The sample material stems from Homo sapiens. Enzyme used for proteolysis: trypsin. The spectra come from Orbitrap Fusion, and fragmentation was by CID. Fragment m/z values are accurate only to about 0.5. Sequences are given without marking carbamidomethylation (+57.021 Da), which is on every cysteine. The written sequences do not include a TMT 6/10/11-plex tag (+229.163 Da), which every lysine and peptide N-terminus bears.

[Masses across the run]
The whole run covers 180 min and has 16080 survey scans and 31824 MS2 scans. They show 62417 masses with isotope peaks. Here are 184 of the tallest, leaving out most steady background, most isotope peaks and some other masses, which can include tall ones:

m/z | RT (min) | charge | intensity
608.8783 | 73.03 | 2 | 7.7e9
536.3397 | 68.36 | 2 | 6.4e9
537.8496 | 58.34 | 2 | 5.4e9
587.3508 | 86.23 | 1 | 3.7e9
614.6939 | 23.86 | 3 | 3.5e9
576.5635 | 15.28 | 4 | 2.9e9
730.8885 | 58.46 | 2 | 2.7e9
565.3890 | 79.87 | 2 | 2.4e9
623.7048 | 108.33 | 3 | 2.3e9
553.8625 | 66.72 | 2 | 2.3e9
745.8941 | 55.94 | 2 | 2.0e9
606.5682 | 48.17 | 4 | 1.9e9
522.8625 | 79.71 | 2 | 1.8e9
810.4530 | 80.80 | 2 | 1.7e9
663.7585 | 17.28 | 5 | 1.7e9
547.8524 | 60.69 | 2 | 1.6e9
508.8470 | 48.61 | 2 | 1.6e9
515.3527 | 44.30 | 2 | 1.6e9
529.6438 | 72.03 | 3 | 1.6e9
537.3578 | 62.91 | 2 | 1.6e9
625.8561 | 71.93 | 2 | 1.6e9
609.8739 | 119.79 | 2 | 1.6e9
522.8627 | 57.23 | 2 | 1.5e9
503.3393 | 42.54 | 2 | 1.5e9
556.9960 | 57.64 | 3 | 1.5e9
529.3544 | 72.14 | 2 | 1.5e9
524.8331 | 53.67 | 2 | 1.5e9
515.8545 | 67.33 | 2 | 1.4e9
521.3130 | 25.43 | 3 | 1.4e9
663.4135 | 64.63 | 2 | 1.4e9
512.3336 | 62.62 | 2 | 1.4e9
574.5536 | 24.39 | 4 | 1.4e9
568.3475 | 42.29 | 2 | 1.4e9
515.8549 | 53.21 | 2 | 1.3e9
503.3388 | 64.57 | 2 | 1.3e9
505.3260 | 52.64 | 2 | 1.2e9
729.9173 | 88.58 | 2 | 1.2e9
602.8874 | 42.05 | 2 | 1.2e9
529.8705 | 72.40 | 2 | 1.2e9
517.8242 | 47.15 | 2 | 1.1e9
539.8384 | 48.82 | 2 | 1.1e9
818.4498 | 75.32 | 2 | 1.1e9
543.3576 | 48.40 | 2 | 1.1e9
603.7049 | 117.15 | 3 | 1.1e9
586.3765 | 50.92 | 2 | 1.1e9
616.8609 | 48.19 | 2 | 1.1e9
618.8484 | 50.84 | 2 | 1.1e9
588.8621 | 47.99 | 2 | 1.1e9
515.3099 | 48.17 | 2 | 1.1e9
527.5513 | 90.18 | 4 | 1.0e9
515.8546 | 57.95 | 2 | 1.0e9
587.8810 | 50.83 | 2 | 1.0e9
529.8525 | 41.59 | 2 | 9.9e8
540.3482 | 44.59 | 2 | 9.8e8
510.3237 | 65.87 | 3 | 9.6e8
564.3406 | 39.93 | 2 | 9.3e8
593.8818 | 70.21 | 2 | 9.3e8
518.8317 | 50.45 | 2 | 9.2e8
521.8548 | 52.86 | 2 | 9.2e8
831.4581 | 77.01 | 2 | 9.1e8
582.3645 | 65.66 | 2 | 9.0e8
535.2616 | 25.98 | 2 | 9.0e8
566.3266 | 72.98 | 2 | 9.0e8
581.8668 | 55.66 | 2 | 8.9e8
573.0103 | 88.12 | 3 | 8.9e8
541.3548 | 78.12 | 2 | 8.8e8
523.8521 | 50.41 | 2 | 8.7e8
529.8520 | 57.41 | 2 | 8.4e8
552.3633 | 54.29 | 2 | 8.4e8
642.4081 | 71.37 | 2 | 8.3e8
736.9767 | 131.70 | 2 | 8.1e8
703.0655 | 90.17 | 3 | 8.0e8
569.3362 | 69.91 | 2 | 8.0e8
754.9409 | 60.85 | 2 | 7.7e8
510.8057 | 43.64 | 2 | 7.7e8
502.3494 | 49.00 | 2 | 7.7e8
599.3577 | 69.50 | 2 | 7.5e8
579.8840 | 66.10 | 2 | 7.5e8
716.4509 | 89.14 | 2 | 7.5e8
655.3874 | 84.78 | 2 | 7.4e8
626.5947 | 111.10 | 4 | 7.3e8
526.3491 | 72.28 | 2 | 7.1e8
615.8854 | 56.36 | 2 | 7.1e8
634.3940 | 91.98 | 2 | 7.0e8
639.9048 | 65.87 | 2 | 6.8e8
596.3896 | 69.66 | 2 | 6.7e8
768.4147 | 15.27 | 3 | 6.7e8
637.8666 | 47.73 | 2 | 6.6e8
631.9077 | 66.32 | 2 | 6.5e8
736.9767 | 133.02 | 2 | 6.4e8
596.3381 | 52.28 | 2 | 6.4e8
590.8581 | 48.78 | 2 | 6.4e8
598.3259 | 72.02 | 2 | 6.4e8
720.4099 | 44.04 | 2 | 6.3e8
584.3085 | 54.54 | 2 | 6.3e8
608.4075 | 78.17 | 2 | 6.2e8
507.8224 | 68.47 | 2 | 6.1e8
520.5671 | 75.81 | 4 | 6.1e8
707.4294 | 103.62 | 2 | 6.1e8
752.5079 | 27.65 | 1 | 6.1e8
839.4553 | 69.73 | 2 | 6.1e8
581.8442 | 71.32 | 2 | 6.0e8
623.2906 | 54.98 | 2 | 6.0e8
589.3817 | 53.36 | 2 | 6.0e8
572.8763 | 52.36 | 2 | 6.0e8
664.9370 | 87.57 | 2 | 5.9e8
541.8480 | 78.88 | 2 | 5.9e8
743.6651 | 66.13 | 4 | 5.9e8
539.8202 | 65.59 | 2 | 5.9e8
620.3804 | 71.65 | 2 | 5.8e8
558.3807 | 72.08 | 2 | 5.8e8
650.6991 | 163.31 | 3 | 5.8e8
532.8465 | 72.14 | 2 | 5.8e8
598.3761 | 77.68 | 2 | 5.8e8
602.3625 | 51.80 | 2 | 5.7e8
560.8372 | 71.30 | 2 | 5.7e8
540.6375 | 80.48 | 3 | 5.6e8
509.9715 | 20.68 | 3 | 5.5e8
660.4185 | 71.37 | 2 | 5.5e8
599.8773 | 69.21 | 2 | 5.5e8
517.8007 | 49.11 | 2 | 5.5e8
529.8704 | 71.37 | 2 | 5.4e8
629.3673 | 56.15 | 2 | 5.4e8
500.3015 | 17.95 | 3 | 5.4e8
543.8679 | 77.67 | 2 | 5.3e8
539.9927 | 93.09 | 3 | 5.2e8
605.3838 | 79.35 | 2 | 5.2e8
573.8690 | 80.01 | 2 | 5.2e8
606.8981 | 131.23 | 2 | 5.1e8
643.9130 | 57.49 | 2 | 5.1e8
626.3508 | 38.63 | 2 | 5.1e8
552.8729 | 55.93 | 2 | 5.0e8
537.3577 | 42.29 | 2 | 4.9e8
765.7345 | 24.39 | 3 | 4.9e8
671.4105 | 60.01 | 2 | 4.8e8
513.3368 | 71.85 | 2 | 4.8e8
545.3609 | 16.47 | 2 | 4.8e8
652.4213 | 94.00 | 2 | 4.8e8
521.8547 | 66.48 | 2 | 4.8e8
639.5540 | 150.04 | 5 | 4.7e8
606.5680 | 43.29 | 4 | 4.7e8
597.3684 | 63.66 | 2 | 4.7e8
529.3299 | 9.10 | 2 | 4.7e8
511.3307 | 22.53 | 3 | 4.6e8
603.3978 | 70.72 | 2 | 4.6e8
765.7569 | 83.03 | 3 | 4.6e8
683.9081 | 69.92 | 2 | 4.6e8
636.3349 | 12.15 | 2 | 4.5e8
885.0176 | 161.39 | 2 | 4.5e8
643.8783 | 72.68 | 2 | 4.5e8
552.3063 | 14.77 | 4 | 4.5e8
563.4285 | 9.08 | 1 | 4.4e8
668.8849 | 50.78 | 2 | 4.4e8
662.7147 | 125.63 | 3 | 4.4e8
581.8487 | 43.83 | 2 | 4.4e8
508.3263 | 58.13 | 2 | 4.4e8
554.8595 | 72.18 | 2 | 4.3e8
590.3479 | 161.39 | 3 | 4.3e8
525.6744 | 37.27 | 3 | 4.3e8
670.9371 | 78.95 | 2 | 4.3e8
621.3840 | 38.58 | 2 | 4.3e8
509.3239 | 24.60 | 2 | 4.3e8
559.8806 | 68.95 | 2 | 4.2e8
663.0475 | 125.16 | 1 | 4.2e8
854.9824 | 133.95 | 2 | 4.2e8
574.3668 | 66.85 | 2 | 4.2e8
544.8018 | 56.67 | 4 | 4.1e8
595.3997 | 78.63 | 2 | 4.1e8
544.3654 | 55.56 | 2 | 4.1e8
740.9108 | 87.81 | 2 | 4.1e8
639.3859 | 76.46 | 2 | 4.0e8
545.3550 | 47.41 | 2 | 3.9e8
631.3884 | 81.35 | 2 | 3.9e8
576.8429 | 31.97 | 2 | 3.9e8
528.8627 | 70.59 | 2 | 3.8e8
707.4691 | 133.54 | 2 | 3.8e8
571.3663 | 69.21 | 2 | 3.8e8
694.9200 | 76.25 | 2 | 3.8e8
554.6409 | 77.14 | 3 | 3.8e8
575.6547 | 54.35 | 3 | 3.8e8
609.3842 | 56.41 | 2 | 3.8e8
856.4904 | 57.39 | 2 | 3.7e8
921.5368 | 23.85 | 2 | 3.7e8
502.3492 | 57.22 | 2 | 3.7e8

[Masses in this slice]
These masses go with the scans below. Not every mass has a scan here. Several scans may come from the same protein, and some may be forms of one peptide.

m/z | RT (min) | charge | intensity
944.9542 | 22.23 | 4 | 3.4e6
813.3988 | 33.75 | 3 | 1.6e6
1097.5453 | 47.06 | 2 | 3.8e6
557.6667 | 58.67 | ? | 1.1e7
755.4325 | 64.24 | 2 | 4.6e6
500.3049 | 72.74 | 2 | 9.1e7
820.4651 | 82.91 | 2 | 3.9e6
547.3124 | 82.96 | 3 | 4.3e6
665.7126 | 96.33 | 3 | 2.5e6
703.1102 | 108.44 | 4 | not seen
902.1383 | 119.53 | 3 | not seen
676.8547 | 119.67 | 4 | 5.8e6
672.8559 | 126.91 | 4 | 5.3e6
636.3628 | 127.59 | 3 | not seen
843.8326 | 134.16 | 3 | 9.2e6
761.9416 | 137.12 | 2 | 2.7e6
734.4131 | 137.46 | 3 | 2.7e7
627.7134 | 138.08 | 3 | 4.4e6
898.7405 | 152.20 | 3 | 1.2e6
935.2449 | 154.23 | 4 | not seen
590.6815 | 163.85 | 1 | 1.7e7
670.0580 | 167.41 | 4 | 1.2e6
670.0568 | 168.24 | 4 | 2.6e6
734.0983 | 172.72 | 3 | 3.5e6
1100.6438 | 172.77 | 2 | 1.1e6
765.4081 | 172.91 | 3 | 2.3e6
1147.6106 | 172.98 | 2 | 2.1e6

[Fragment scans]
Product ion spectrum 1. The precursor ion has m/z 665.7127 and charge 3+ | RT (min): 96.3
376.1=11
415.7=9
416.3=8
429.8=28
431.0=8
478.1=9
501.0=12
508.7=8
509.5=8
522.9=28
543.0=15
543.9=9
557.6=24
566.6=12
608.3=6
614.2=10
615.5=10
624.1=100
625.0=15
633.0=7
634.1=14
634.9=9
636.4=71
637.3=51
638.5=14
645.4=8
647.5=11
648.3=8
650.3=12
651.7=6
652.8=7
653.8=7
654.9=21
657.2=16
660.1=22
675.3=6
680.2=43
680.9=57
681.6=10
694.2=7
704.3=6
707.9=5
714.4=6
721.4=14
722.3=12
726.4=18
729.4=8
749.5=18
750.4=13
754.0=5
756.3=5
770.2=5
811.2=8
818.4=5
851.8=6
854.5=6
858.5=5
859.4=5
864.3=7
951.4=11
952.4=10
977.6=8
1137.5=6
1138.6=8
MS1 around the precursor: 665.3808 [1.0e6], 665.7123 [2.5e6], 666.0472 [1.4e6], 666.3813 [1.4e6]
Potential peptides:
  QLHLHWSDLPYK | high
Protein: Carbonic anhydrase 4 (CA4, P22748)
What each peak is:
y1 376.1
b8+++ 416.3
b5++ 429.8
b6++ 522.9
b7++ 566.6
b3 608.3
b8++ 624.1
y3 636.4
b9++ 680.9
b4-NH3 704.3
b4 721.4
b10++ 729.4
y4 749.5
y10-H2O++ 754.0
b5 858.5
y5 864.3
y6 951.4
y7 1137.5

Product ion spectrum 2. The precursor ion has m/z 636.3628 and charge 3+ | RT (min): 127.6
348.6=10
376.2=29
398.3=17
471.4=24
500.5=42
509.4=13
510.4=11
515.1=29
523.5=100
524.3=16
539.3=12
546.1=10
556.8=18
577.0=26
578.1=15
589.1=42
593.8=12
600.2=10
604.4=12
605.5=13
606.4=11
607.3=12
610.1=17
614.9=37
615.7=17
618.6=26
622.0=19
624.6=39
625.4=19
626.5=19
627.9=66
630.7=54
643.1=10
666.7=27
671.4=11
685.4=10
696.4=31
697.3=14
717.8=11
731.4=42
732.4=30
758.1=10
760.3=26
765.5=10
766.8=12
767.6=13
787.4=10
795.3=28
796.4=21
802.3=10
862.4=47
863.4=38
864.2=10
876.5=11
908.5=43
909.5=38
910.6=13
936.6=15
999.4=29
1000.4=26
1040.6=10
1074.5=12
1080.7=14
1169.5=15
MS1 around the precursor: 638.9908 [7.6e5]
Potential peptides:
  QLPQVLHMSELLNR | high
Protein: Superkiller complex protein 2 (SKIC2, Q15477)
What each peak is:
b2 471.4
y8++ 500.5
b7++ 523.5
y9++ 556.8
b8++ 589.1
parent-H2O+++ 630.7
b4 696.4
b4 isotope 697.3
y6 731.4
b5 795.3
y7 862.4
b6 908.5
y8 999.4

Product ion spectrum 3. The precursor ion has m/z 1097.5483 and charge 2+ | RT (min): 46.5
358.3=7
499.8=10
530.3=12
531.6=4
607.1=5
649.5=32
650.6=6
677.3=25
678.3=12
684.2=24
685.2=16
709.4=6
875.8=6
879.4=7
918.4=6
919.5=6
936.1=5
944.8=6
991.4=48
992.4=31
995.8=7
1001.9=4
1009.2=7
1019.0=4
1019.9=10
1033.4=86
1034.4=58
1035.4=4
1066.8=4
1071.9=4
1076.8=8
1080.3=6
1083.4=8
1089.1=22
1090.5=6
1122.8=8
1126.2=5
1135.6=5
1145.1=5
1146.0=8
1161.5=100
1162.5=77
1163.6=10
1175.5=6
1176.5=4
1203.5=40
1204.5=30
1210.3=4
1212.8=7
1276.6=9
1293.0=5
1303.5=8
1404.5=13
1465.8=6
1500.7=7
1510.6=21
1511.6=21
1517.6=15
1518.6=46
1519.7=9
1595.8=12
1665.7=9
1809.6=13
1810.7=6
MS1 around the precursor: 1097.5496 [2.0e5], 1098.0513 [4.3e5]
Potential peptides:
  GVSGFP(+15.99)GADGIP(+15.99)GHP(+15.99)GQGGPR | low
Protein: Collagen alpha-2(IV) chain (COL4A2, P08572), if the peptide is right
What each peak is:
a2 358.3
b4 530.3
b5 677.3
b5 isotope 678.3
y7 684.2
b8 918.4
y10 991.4
y10 isotope 992.4
b9 1033.4
b9 isotope 1034.4
b10 1090.5
y12 1161.5
y12 isotope 1162.5
a11 1175.5
b11 1203.5
b11 isotope 1204.5
y13 1276.6
y15 1404.5
y16-NH3 1500.7
b14 1510.6
b14 isotope 1511.6
y16 1517.6

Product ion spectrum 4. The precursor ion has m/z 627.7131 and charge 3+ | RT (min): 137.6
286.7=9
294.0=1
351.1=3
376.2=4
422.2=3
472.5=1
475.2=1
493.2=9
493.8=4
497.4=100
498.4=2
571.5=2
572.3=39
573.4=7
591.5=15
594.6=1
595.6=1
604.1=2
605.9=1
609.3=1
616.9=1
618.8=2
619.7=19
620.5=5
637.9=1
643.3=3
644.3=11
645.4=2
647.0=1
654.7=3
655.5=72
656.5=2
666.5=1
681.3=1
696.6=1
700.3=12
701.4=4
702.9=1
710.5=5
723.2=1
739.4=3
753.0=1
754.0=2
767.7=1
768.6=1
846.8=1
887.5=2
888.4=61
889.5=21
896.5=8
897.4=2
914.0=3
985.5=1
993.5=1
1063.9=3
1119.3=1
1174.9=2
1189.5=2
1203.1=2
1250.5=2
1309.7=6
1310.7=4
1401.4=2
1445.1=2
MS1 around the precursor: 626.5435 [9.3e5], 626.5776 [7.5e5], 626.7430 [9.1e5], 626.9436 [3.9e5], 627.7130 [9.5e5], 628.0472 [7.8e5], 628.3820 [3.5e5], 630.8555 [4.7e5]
Potential peptides:
  ELTAPFPPVGAPVK | high
Protein: Collagen alpha-1(VIII) chain (COL8A1, P27658)
What each peak is:
y3++ 286.7
y1 376.2
b7++ 493.2
y8++ 497.4
y3 572.3
b9++ 591.5
b10++ or y10++ 619.7
y4 643.3
b4 644.3
b4 isotope 645.4
y11++ 654.7
b11++ 655.5
y5 700.3
y5 isotope 701.4
b6 888.4
b6 isotope 889.5
y7 896.5
y7 isotope 897.4
b7 985.5
b11 1309.7
b11 isotope 1310.7

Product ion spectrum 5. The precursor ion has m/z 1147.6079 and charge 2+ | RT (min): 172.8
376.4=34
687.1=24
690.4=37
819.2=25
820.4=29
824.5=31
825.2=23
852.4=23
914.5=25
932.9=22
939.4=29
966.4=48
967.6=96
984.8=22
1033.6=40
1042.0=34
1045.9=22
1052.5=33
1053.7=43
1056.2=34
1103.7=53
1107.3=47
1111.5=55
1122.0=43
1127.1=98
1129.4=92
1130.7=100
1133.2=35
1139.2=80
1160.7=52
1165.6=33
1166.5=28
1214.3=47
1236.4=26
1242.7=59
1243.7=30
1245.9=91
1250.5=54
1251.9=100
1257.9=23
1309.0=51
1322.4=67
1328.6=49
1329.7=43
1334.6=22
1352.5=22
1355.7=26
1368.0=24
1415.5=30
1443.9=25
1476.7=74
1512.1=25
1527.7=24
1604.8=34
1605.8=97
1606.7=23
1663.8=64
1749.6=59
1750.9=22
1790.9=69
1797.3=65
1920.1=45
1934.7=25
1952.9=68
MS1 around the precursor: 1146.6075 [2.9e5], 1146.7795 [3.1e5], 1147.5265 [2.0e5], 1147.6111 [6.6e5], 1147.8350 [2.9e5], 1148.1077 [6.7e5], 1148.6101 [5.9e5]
Potential peptides:
  LW(+15.99)SGYSLLYFEGQEK | medium
Protein: Collagen alpha-2(IV) chain (COL4A2, P08572), if the peptide is right
What each peak is:
y1 376.4
y4 690.4
y5 819.2
b5 852.4
b6 939.4
y6 966.4
b7 1052.5
y7 1129.4
b8 1165.6
b8 isotope 1166.5
y8 1242.7
y8 isotope 1243.7
b9 1328.6
b9 isotope 1329.7
y9 1355.7
b11 1604.8
y11 1605.8
y11 isotope 1606.7

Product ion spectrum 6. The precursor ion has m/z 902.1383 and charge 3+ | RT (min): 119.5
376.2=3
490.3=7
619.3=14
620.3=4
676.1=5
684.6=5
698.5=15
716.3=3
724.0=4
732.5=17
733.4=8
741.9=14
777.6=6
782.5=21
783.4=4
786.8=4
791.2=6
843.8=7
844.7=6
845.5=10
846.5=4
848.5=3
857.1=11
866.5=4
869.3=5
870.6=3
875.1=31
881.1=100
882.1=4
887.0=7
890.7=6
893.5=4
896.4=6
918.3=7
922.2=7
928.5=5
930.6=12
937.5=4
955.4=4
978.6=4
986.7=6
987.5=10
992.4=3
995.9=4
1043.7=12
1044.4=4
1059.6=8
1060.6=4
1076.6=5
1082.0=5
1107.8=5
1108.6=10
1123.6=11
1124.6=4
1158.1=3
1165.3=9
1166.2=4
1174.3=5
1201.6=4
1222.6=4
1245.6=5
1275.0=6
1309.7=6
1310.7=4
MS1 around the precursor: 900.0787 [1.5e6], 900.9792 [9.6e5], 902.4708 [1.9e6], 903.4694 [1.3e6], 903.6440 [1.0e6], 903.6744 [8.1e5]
Potential peptides:
  QTWTVQNNGHSVMM(+15.99)LLENK | fairly high
  QTWTVQNNGHSVM(+15.99)MLLENK | very low
Protein: Carbonic anhydrase 4 (CA4, P22748)
What each peak is for the leading candidate:
y1 376.2
y2 490.3
y3 619.3
y3 isotope 620.3
b10++ 698.5
y10++ 724.0
y4 732.5
y4 isotope 733.4
b11++ 741.9
b12-H2O++ 782.5
y5 or b5 845.5
b13++ 857.1
y13++ 866.5
y14++ or b14++ 930.6
b16++ 1043.7
a7 1059.6
y7 1123.6
y7 isotope 1124.6
b18++ or y18-H2O++ 1165.3
b8 1201.6
y8 1222.6
y9 1309.7
y9 isotope 1310.7

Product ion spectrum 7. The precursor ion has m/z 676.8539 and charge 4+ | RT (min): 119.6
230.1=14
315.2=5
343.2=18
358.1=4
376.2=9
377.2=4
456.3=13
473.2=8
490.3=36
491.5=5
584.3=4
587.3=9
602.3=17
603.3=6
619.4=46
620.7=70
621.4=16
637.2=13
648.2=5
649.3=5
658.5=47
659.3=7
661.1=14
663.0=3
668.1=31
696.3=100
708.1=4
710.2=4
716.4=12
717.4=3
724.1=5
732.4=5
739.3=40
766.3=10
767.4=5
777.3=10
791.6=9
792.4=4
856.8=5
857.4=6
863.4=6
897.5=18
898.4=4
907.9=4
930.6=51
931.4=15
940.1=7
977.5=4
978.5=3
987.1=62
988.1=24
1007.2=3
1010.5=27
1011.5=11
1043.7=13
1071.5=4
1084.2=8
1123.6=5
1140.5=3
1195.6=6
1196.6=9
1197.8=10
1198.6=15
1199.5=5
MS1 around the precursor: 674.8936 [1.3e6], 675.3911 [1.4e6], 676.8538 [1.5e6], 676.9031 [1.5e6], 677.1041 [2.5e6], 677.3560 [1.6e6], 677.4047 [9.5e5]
Same neutral mass as scan 6, at another charge and at about the same time. The peaks in common include that scan's b16++, y1, y2, y3, y4 and y10++.
Potential peptides:
  QTWTVQNNGHSVMM(+15.99)LLENK | medium
  QTWTVQNNGHSVM(+15.99)MLLENK | very low
Protein: Carbonic anhydrase 4 (CA4, P22748)
What each peak is for the leading candidate:
b2++ 230.1
y1 376.2
y2-NH3 473.2
y2 490.3
y2 isotope 491.5
y3-NH3 602.3
y3-NH3 isotope 603.3
y3 619.4
y14+++ or b9-H2O++ 620.7
y10++ 724.1
y4 732.4
b12++ 791.6
y14++ or b14++ 930.6
b15++ 987.1
b16++ 1043.7

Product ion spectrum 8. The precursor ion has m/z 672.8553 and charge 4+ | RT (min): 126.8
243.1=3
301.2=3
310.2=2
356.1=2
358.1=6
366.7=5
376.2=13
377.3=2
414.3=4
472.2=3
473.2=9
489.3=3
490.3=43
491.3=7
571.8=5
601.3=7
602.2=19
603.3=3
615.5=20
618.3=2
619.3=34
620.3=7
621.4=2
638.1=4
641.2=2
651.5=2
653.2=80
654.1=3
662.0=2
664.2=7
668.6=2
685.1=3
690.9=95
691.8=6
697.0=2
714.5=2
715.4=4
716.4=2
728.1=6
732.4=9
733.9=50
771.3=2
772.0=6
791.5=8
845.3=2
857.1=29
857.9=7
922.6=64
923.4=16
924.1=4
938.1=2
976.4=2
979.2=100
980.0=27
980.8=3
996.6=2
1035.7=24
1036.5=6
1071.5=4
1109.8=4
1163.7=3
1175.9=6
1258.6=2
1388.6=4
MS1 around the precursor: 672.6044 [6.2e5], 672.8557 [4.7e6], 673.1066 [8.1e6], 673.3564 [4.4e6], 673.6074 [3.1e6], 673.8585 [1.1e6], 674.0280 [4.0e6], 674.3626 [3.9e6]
Relative to scan 6, the neutral mass is about 16.00 Da lighter. Shared peaks include scan 6's b13++, y1, y2, y3 and y4. Shifted by that mass, divided by the ion's charge: scan 6's b16++ to 1035.7.
Potential peptides:
  QTWTVQNNGHSVMMLLENK | high
Protein: Carbonic anhydrase 4 (CA4, P22748)
What each peak is:
y3++ 310.2
b1 358.1
y4++ 366.7
y1 376.2
y1 isotope 377.3
y2-NH3 473.2
y2 490.3
y2 isotope 491.3
y3-NH3 602.2
y3-NH3 isotope 603.3
y14+++ 615.5
y3 619.3
y3 isotope 620.3
y4-NH3 715.4
y4-NH3 isotope 716.4
y4 732.4
b12++ 791.5
b13++ 857.1
y14++ or b14++ 922.6
b15++ 979.2
b16++ 1035.7
b9 1258.6

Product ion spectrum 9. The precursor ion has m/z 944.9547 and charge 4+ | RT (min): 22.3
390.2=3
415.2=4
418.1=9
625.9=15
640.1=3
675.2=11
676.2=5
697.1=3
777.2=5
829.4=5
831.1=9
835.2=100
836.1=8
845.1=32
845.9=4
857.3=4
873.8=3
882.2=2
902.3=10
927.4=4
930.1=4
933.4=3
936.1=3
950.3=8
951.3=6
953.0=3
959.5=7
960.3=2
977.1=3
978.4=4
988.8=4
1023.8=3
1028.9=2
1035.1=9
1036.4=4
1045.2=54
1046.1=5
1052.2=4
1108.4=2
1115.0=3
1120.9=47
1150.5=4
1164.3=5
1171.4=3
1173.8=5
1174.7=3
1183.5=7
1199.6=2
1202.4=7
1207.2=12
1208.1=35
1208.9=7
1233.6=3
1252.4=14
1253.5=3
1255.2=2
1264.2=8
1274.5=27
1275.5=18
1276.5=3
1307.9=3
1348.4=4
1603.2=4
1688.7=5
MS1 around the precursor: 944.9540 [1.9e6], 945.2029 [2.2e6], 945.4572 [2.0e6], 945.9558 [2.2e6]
Potential peptides:
  GMP(+15.99)GSP(+15.99)GGP(+15.99)GSDGKP(+15.99)GPP(+15.99)GSQGESGRP(+15.99)GPPGP(+15.99)SGPR | low
  GM(+15.99)PGSP(+15.99)GGP(+15.99)GSDGKP(+15.99)GPP(+15.99)GSQGESGRP(+15.99)GPP(+15.99)GPSGPR | very low
Protein: Collagen alpha-1(III) chain (COL3A1, P02461), if the peptide is right
What each peak is for the leading candidate:
a2 390.2
b2 418.1
y13++ 625.9
b5 675.2
b5 isotope 676.2
y24+++ 835.2
b14++ 845.1
b8 902.3
y10-NH3 933.4
y10 950.3
b18++ 1035.1
y22++ 1045.2
y34+++ 1120.9
b22++ 1199.6
y24++ 1252.4
b23++ 1264.2
b12 1274.5
b12 isotope 1275.5
b14 1688.7

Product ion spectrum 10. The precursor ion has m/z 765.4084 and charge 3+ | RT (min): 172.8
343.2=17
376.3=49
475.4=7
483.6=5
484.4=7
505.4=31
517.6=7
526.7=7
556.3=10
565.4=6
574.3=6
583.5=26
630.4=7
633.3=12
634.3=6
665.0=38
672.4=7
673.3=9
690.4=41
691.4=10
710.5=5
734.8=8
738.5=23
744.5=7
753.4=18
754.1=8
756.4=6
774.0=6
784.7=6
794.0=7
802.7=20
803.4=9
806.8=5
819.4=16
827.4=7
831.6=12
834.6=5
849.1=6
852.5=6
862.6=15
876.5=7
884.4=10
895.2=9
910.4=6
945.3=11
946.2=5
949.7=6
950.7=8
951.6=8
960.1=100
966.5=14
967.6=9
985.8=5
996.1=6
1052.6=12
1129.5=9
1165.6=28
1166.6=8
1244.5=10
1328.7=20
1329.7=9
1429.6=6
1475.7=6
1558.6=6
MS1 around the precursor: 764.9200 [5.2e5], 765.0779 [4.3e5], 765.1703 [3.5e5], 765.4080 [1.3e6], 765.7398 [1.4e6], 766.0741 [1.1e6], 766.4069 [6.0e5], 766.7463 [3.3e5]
Potential peptides:
  LW(+15.99)SGYSLLYFEGQEK | medium
Protein: Collagen alpha-2(IV) chain (COL4A2, P08572), if the peptide is right
What each peak is:
b1 343.2
y1 376.3
y2 505.4
b7++ 526.7
y7-H2O++ 556.3
y7++ 565.4
b8-H2O++ 574.3
b8++ 583.5
y3 633.3
y3 isotope 634.3
b9++ 665.0
y4-NH3 673.3
y4 690.4
y4 isotope 691.4
b10++ 738.5
b11-H2O++ 794.0
y5 819.4
b12++ 831.6
b5 852.5
b13++ 895.2
b14++ 960.1
y6 966.5
y6 isotope 967.6
b7 1052.6
y7 1129.5
b8 1165.6
b8 isotope 1166.6
b9 1328.7
b9 isotope 1329.7
b10 1475.7

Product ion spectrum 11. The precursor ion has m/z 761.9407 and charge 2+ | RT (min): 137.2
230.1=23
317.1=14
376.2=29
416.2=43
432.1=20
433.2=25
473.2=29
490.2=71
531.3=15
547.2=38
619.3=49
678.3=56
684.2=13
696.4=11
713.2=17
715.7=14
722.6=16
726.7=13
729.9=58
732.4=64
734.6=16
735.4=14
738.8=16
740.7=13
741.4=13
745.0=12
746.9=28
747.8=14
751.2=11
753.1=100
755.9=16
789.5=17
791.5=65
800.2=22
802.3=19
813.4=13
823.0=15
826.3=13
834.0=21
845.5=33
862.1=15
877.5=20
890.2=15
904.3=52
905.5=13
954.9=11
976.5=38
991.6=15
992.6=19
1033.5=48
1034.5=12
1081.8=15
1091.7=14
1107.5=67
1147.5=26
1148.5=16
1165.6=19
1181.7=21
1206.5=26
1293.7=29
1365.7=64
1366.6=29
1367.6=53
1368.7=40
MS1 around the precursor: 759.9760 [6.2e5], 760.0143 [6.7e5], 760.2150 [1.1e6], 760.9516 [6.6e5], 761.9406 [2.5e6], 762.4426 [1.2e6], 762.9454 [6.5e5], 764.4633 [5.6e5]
Against scan 8, this peptide measures about 1165.53 Da lighter. Recurring here: scan 8's y1, y2, y3 and y4.
Potential peptides:
  SVMMLLENK | high
Protein: Carbonic anhydrase 4 (CA4, P22748)
What each peak is:
b1 317.1
y1 376.2
b2 416.2
y2 490.2
b3 547.2
y3 619.3
b4 678.3
y4 732.4
parent-H2O++ 753.1
b5 791.5
y5 845.5
y6 976.5
b7 1033.5
b7 isotope 1034.5
y7 1107.5
b8 1147.5
b8 isotope 1148.5
y8 1206.5

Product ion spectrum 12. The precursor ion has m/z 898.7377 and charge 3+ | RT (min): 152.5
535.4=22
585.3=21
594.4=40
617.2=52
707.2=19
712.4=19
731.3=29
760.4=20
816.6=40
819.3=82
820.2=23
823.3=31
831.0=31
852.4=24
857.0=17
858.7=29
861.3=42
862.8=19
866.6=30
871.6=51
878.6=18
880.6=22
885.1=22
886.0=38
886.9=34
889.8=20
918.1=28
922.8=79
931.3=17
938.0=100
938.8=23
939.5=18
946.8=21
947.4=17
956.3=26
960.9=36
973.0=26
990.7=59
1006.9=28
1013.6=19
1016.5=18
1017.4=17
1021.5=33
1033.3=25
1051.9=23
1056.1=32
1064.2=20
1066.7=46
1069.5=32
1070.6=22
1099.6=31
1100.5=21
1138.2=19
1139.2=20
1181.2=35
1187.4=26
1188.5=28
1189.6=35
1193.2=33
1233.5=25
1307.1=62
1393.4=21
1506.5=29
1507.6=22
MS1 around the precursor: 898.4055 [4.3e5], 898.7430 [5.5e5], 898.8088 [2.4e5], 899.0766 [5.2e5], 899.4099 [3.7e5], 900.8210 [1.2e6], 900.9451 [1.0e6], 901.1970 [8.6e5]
Potential peptides:
  FSTM(+15.99)PFLYCNPGDVCYYASR isolated at M+1 | medium
Protein: Collagen alpha-2(IV) chain (COL4A2, P08572), if the peptide is right
What each peak is:
y10++ 594.4
b4 712.4
y12++ 731.3
y6 819.3
y6 isotope 820.2
b12++ 831.0
b14++ 938.0
b6 956.3
y8-NH3 1016.5
y8 1033.3
b7 1069.5
b7 isotope 1070.6
b16++ 1099.6
b17++ 1181.2
y10 1187.4
b10 1506.5
b10 isotope 1507.6

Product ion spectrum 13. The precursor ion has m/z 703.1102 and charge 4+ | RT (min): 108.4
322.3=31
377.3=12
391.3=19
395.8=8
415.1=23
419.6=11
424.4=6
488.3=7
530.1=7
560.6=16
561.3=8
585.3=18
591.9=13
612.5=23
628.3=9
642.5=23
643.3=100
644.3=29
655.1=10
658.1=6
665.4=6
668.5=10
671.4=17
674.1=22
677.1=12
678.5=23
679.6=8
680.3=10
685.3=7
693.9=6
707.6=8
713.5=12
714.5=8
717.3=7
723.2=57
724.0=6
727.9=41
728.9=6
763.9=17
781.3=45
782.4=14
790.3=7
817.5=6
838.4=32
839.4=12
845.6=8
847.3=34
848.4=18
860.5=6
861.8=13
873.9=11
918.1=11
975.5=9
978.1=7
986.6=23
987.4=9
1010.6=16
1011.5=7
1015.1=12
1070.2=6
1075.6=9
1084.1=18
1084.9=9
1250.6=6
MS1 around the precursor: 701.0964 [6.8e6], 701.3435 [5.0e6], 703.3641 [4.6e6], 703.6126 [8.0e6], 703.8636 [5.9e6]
Potential peptides:
  GQP(+15.99)GPVGPQGYNGPP(+15.99)GLQGFP(+15.99)GLQGR | medium
Protein: Collagen alpha-2(IV) chain (COL4A2, P08572), if the peptide is right
What each peak is:
y6++ 322.3
b6++ 391.3
y7++ 395.8
b2 415.1
y8++ 424.4
y9++ 488.3
y5 530.1
b4 585.3
y6 643.3
y6 isotope 644.3
y13++ 678.5
b13++ 727.9
y15++ 763.9
b6 781.3
b6 isotope 782.4
y7 790.3
b7 838.4
b7 isotope 839.4
y16++ 845.6
y8 847.3
y8 isotope 848.4
b16++ 861.8
y17++ 873.9
b17++ 918.1
y9 975.5
y19++ 986.6
b19++ 1010.6
y20++ 1015.1
b20++ 1084.1

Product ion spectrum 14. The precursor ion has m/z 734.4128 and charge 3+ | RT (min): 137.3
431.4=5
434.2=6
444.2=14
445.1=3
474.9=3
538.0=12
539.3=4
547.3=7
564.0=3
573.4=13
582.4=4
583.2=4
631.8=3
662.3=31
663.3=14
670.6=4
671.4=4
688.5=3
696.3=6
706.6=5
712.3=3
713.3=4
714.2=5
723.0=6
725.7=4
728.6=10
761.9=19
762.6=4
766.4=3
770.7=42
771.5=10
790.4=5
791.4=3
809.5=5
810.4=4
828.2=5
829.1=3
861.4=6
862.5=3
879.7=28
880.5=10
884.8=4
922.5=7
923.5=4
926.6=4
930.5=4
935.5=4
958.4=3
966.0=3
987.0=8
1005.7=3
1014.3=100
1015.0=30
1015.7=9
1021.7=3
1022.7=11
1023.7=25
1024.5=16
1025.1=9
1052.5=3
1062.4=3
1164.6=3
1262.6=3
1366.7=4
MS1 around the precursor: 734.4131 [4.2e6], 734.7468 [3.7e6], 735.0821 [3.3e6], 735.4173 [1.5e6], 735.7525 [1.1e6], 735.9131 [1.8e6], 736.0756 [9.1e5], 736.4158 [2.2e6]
Potential peptides:
  GFLDQASGSAVLLLRPGDR | high
Protein: Collagen alpha-1(VIII) chain (COL8A1, P27658)
What each peak is:
b2 434.2
y4 444.2
y4 isotope 445.1
b9-H2O++ 538.0
b3 547.3
b10-H2O++ 573.4
b11++ 631.8
b4 662.3
b4 isotope 663.3
b12++ 688.5
y6-NH3 696.3
y14++ 706.6
y6 713.3
parent-H2O+++ 728.6
y15-NH3++ or y15-H2O++ 761.9
y15++ 770.7
b5 790.4
b5 isotope 791.4
y7-NH3 809.5
b6 861.4
b6 isotope 862.5
b15++ 879.7
y8-NH3 922.5
y8-NH3 isotope 923.5
b7-H2O 930.5
b18++ 1014.3
b11 1262.6

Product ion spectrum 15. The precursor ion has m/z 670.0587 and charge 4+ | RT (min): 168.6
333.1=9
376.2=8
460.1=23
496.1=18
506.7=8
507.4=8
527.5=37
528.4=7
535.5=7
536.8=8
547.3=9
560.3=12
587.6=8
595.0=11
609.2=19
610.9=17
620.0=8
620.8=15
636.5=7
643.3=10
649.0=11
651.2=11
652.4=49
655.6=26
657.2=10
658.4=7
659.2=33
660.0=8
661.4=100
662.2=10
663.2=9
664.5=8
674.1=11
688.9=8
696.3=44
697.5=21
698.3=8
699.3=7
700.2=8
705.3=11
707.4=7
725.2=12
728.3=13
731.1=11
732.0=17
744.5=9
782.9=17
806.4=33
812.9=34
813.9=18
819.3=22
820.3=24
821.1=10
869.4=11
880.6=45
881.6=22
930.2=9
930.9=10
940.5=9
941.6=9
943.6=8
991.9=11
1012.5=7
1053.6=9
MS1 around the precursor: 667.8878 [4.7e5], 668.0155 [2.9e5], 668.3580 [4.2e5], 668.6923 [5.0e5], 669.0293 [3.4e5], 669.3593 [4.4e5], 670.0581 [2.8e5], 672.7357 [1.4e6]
Potential peptides:
  FSTMPFLYCNPGDVCYYASR | high
Protein: Collagen alpha-2(IV) chain (COL4A2, P08572)
What each peak is:
y3 333.1
y4 496.1
b3-H2O 547.3
y11++ 651.2
y5 659.2
y5 isotope 660.0
b4 696.3
b4 isotope 697.5
y12++ 731.1
y13++ 812.9
y6 819.3
y14++ 869.4
b13++ 880.6
b14++ 930.2
b6 940.5
b7 1053.6

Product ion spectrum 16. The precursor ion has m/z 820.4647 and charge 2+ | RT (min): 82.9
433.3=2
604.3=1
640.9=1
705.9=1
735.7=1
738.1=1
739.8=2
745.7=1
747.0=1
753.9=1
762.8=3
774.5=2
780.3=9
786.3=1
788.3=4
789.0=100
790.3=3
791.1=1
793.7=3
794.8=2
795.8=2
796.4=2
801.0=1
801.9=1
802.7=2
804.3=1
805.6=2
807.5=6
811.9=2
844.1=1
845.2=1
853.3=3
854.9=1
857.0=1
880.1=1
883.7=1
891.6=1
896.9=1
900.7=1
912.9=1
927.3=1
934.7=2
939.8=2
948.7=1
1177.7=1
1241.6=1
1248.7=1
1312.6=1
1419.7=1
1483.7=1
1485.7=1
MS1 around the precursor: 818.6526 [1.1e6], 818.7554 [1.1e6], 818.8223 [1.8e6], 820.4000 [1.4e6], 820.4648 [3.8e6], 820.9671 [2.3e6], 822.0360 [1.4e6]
Potential peptides:
  VAGM(+15.99)LQSFQGK | fairly high
Protein: NADH-ubiquinone oxidoreductase 75 kDa subunit, mitochondrial (NDUFS1, P28331)
What each peak is: nothing assigned

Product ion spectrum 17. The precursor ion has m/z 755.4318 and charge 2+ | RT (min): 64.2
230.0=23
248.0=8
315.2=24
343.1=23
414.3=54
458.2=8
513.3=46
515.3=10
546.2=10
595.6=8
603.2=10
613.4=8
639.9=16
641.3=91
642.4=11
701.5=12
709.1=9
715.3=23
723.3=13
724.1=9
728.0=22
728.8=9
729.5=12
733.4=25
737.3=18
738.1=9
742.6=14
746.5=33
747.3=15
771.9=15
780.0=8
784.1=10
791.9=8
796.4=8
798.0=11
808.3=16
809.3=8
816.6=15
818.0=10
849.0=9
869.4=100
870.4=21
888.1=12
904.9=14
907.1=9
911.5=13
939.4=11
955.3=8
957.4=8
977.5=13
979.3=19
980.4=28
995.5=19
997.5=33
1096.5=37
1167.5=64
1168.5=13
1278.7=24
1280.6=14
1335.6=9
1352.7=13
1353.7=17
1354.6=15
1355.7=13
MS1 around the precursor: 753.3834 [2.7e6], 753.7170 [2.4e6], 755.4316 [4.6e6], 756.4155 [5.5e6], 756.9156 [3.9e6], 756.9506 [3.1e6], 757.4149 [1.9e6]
Potential peptides:
  IAVQPGTVGPQ(+0.98)GR | high
Protein: Collagen alpha-2(IV) chain (COL4A2, P08572)
What each peak is:
a1 315.2
b1 343.1
b2 414.3
y4 458.2
b3 513.3
y5 515.3
a4 613.4
b4 641.3
b4 isotope 642.4
y7 715.3
parent-H2O++ 746.5
y9 869.4
y9 isotope 870.4
b8-H2O 977.5
y10-NH3 980.4
b8 995.5
y10 997.5
y11 1096.5
y12 1167.5
y12 isotope 1168.5
b11 1278.7
b12 1335.6

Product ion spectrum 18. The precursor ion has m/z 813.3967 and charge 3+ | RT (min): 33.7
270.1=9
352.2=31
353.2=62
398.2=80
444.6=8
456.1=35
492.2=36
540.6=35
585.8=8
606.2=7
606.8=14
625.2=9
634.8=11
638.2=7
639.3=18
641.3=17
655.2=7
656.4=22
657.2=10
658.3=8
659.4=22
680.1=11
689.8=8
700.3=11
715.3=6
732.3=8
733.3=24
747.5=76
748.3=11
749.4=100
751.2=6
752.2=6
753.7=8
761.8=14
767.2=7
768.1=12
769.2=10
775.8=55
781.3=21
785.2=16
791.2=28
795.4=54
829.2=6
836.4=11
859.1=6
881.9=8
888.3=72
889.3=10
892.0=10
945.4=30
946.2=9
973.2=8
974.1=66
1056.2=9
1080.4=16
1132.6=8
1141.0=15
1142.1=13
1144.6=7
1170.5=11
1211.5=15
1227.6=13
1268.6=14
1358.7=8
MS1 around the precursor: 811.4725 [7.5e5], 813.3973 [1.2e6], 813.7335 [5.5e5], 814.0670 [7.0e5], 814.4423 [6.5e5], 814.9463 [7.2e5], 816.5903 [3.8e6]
Potential peptides:
  RGP(+15.99)PGAP(+15.99)GEMGPQGPP(+15.99)GEP(+15.99)GFR | very low
  RGPP(+15.99)GAP(+15.99)GEMGPQGPP(+15.99)GEP(+15.99)GFR | very low
Protein: Collagen alpha-2(IV) chain (COL4A2, P08572), if the peptide is right
What each peak is for the leading candidate:
y8++ 444.6
y4 492.2
b9++ 540.6
y11++ 585.8
b10++ 606.2
b11++ 634.8
y13++ 680.1
b13++ 747.5
b14++ 775.8
b6 781.3
y7 791.2
y16++ 829.2
y8 888.3
y8 isotope 889.3
y9 945.4
y9 isotope 946.2
b18++ 974.1
b9 1080.4
b21++ 1132.6
y11 1170.5
b10 1211.5
y12 1227.6
b11 1268.6

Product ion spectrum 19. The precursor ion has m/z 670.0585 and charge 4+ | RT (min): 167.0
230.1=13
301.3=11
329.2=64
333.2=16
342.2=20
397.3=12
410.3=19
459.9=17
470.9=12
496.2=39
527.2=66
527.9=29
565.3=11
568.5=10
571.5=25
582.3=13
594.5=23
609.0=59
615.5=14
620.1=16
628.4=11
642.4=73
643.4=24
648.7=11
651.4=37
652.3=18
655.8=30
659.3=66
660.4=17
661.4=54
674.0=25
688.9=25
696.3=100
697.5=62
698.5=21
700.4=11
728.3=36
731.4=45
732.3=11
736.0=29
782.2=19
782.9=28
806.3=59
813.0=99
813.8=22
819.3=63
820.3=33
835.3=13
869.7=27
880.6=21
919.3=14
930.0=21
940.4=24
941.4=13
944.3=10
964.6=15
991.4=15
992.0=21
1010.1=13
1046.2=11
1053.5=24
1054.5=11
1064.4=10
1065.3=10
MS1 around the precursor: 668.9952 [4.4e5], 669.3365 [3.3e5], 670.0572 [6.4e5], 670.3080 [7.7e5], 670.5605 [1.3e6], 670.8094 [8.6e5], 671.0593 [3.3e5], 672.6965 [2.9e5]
Same precursor as scan 15, but 2 min earlier. The peaks in common include scan 15's y3, y4, y5, y6, y11++, y12++, y13++ and y14++.
Potential peptides:
  FSTMPFLYCNPGDVCYYASR | high
Protein: Collagen alpha-2(IV) chain (COL4A2, P08572)
What each peak is:
y3 333.2
y6++ 410.3
y4 496.2
b3 565.3
y10++ 594.5
y11++ 651.4
y5 659.3
y5 isotope 660.4
b4 696.3
y12++ 731.4
y13++ 813.0
y6 819.3
y6 isotope 820.3
y14++ 869.7
b13++ 880.6
b14++ 930.0
b6 940.4
b6 isotope 941.4
y16++ 991.4
b15++ 1010.1
b7 1053.5
b7 isotope 1054.5

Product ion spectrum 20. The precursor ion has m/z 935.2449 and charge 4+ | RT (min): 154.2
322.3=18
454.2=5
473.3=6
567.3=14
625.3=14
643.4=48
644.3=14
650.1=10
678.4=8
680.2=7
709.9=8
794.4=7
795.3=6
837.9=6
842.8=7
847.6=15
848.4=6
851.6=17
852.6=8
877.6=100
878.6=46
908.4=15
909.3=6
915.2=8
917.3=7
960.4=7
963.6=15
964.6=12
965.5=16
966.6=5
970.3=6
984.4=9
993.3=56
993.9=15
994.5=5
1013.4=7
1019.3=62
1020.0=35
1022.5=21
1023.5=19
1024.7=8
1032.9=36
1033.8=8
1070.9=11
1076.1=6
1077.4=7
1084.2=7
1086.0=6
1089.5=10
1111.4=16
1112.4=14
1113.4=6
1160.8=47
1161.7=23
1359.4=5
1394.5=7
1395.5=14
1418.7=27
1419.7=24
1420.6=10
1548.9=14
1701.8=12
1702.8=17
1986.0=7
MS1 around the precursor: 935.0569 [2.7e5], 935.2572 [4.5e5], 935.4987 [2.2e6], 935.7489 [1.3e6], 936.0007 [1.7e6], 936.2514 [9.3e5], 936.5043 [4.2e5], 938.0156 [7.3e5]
Potential peptides:
  GPIGAP(+15.99)GIGGPP(+15.99)GEP(+15.99)GLP(+15.99)GIPGPM(+15.99)GPP(+15.99)GAIGFP(+15.99)GPK | very low
  GPIGAP(+15.99)GIGGPP(+15.99)GEP(+15.99)GLP(+15.99)GIP(+15.99)GPMGP(+15.99)PGAIGFP(+15.99)GPK | very low
Protein: Collagen alpha-1(VIII) chain (COL8A1, P27658), if the peptide is right
What each peak is for the leading candidate:
y4++ 322.3
y2 473.3
b5 625.3
y4 643.4
y4 isotope 644.3
y11++ 650.1
y12++ 678.4
b14++ 709.9
y6 847.6
y6 isotope 848.4
b17++ 851.6
y16++ 877.6
b8 or b18++ 908.4
b9 965.5
b9 isotope 966.6
b20-H2O++ or b20-NH3++ 984.4
b20++ 993.3
a10 994.5
y19++ 1019.3
b10 1022.5
b21-H2O++ or b21-NH3++ 1032.9
y22++ 1160.8
b14 1418.7
b14 isotope 1419.7
b17 1701.8

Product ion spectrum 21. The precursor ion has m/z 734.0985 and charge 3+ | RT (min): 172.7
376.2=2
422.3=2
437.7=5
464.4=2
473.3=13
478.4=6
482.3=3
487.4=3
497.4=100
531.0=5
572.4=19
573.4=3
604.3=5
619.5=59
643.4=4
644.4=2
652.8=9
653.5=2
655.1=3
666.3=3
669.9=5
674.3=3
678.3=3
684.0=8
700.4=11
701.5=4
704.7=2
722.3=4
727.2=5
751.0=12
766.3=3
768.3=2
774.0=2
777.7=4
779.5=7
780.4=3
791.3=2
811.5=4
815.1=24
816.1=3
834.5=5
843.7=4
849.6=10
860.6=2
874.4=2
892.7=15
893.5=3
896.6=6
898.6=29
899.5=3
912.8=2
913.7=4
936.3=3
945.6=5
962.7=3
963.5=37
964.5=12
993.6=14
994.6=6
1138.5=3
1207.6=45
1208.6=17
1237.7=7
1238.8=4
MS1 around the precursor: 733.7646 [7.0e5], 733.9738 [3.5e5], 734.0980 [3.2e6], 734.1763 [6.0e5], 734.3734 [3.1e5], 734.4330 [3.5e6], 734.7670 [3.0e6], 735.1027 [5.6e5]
Relative to scan 4, the neutral mass is about 319.16 Da heavier. The peaks in common include that scan's y1, y3, y4, y5, y7 and y8++. Shifted by that mass, divided by the ion's charge: that scan's b4 to 963.5 (b7 here), b6 to 1207.6 (b9 here), b7++ to 652.8 (b10++ here), b9++ to 751.0 (b12++ here), b11++ to 815.1 (b14++ here).
Potential peptides:
  FTAELTAPFPPVGAPVK | high
Protein: Collagen alpha-1(VIII) chain (COL8A1, P27658)
What each peak is:
y1 376.2
b2 478.4
y8++ 497.4
y3 572.4
y3 isotope 573.4
b9++ 604.3
y10++ 619.5
y4 643.4
y4 isotope 644.4
b10++ 652.8
b4 678.3
y5 700.4
b12++ 751.0
b13++ 779.5
b5 791.3
b14++ 815.1
y7 896.6
b7-H2O 945.6
b7 963.5
b7 isotope 964.5
y8 993.6
y8 isotope 994.6
b9 1207.6
b9 isotope 1208.6
y10 1237.7
y10 isotope 1238.8

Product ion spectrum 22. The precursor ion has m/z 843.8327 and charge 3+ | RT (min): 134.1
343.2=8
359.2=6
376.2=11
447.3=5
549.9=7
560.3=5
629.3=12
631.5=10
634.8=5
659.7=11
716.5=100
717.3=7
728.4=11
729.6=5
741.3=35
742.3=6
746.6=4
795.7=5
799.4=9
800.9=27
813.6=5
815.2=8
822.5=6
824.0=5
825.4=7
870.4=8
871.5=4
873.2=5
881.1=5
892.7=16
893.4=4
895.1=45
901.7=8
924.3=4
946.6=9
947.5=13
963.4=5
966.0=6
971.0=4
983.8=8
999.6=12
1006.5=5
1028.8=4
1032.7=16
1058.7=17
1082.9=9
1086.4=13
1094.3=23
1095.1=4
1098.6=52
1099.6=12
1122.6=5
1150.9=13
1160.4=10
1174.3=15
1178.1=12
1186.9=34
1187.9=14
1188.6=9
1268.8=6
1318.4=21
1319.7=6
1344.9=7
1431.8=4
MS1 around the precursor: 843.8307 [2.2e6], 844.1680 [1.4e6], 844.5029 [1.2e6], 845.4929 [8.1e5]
Potential peptides:
  IASQVAALDLGYKPGVEAIR | high
Protein: NADH-ubiquinone oxidoreductase 75 kDa subunit, mitochondrial (NDUFS1, P28331)
What each peak is:
b1 343.2
y3 359.2
b4 629.3
y9++ 631.5
b11++ 634.8
y10++ 659.7
b12++ or y11++ 716.5
b5 728.4
y7 741.3
y7 isotope 742.3
b6 799.4
b7 870.4
b7 isotope 871.5
y15-H2O++ 892.7
b13++ 895.1
y15++ 901.7
y18++ 1058.7
b17++ 1086.4
y19++ 1094.3
y8 or b9 1098.6
b19++ 1178.1
b11 1268.8

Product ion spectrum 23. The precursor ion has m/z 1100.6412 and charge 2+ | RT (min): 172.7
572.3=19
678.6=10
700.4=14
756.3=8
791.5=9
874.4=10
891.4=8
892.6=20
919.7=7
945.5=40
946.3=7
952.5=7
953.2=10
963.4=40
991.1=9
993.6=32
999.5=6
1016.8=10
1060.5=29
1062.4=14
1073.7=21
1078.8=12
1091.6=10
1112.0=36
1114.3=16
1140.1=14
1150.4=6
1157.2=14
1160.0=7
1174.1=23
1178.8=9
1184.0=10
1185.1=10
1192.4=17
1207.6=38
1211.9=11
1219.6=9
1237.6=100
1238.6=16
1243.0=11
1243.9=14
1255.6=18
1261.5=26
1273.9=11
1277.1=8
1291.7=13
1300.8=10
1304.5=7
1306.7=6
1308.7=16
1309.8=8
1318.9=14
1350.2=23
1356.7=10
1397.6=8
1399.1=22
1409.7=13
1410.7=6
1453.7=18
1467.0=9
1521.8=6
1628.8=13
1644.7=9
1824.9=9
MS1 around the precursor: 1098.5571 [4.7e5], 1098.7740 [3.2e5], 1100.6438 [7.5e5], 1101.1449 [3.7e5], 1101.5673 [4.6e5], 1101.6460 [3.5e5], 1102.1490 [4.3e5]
The same neutral mass as scan 21, at another charge and at about the same time. Recurring here: scan 21's b5, b7, b9, y3, y5, y8 and y10.
Potential peptides:
  FTAELTAPFPPVGAPVK | high
Protein: Collagen alpha-1(VIII) chain (COL8A1, P27658)
What each peak is:
y3 572.3
y5 700.4
b5 791.5
b6-H2O 874.4
b6 892.6
b7-H2O 945.5
b7-H2O isotope 946.3
b7 963.4
y8 993.6
b8 1060.5
parent-H2O++ 1091.6
b9 1207.6
y10-H2O 1219.6
y10 1237.6
y10 isotope 1238.6
y11-NH3 1291.7
b10 1304.5
y11 1308.7
y11 isotope 1309.8
y12 1409.7
y12 isotope 1410.7
b14 1628.8
b16 1824.9

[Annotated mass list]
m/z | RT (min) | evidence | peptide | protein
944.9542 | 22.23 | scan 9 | GMP(+15.99)GSP(+15.99)GGP(+15.99)GSDGKP(+15.99)GPP(+15.99)GSQGESGRP(+15.99)GPPGP(+15.99)SGPR (uncertain) | COL3A1, if the peptide is right
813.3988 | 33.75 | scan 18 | RGP(+15.99)PGAP(+15.99)GEMGPQGPP(+15.99)GEP(+15.99)GFR (only a guess) | COL4A2, if the peptide is right
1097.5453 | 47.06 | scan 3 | GVSGFP(+15.99)GADGIP(+15.99)GHP(+15.99)GQGGPR (only a guess) | COL4A2, if the peptide is right
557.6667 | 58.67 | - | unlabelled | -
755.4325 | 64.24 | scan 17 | IAVQPGTVGPQ(+0.98)GR | COL4A2
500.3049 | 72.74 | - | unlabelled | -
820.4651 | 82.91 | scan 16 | VAGM(+15.99)LQSFQGK | NDUFS1
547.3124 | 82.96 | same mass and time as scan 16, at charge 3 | VAGM(+15.99)LQSFQGK | NDUFS1
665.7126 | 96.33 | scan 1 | QLHLHWSDLPYK | CA4
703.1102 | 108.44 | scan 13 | GQP(+15.99)GPVGPQGYNGPP(+15.99)GLQGFP(+15.99)GLQGR (uncertain) | COL4A2, if the peptide is right
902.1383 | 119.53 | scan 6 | QTWTVQNNGHSVMM(+15.99)LLENK (site uncertain) | CA4
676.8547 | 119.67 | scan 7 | QTWTVQNNGHSVMM(+15.99)LLENK (site uncertain) | CA4
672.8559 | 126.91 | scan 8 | QTWTVQNNGHSVMMLLENK | CA4
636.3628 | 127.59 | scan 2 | QLPQVLHMSELLNR | SKIC2
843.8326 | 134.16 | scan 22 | IASQVAALDLGYKPGVEAIR | NDUFS1
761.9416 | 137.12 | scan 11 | SVMMLLENK | CA4
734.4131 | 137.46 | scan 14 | GFLDQASGSAVLLLRPGDR | COL8A1
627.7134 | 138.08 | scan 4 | ELTAPFPPVGAPVK | COL8A1
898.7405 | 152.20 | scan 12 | FSTM(+15.99)PFLYCNPGDVCYYASR isolated at M+1 (uncertain) | COL4A2, if the peptide is right
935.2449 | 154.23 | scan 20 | GPIGAP(+15.99)GIGGPP(+15.99)GEP(+15.99)GLP(+15.99)GIPGPM(+15.99)GPP(+15.99)GAIGFP(+15.99)GPK (only a guess) | COL8A1, if the peptide is right
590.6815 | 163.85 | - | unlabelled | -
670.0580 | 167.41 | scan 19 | FSTMPFLYCNPGDVCYYASR | COL4A2
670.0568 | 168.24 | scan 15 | FSTMPFLYCNPGDVCYYASR | COL4A2
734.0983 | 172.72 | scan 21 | FTAELTAPFPPVGAPVK | COL8A1
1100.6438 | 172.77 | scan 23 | FTAELTAPFPPVGAPVK | COL8A1
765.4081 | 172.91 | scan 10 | LW(+15.99)SGYSLLYFEGQEK (uncertain) | COL4A2, if the peptide is right
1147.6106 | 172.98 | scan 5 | LW(+15.99)SGYSLLYFEGQEK (uncertain) | COL4A2, if the peptide is right

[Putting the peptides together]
- Scans 1, 6, 7, 8 and 11: 3 peptides of Carbonic anhydrase 4 (CA4, P22748). These scans cover residues 79-97 and 113-124 of its 312 residues.
- Scans 4, 14, 21 and 23: 3 peptides of Collagen alpha-1(VIII) chain (COL8A1, P27658). These scans cover residues 618-634 and 695-713 of its 744 residues. Scan 20 may belong here too.
- Scans 15, 17 and 19: 2 peptides of Collagen alpha-2(IV) chain (COL4A2, P08572). These scans cover residues 1397-1409 and 1541-1560 of its 1712 residues. Scans 3, 5, 10, 12, 13 and 18 may belong here too.
- Scans 16 and 22: 2 peptides of NADH-ubiquinone oxidoreductase 75 kDa subunit, mitochondrial (NDUFS1, P28331). These scans cover residues 326-336 and 519-538 of its 727 residues.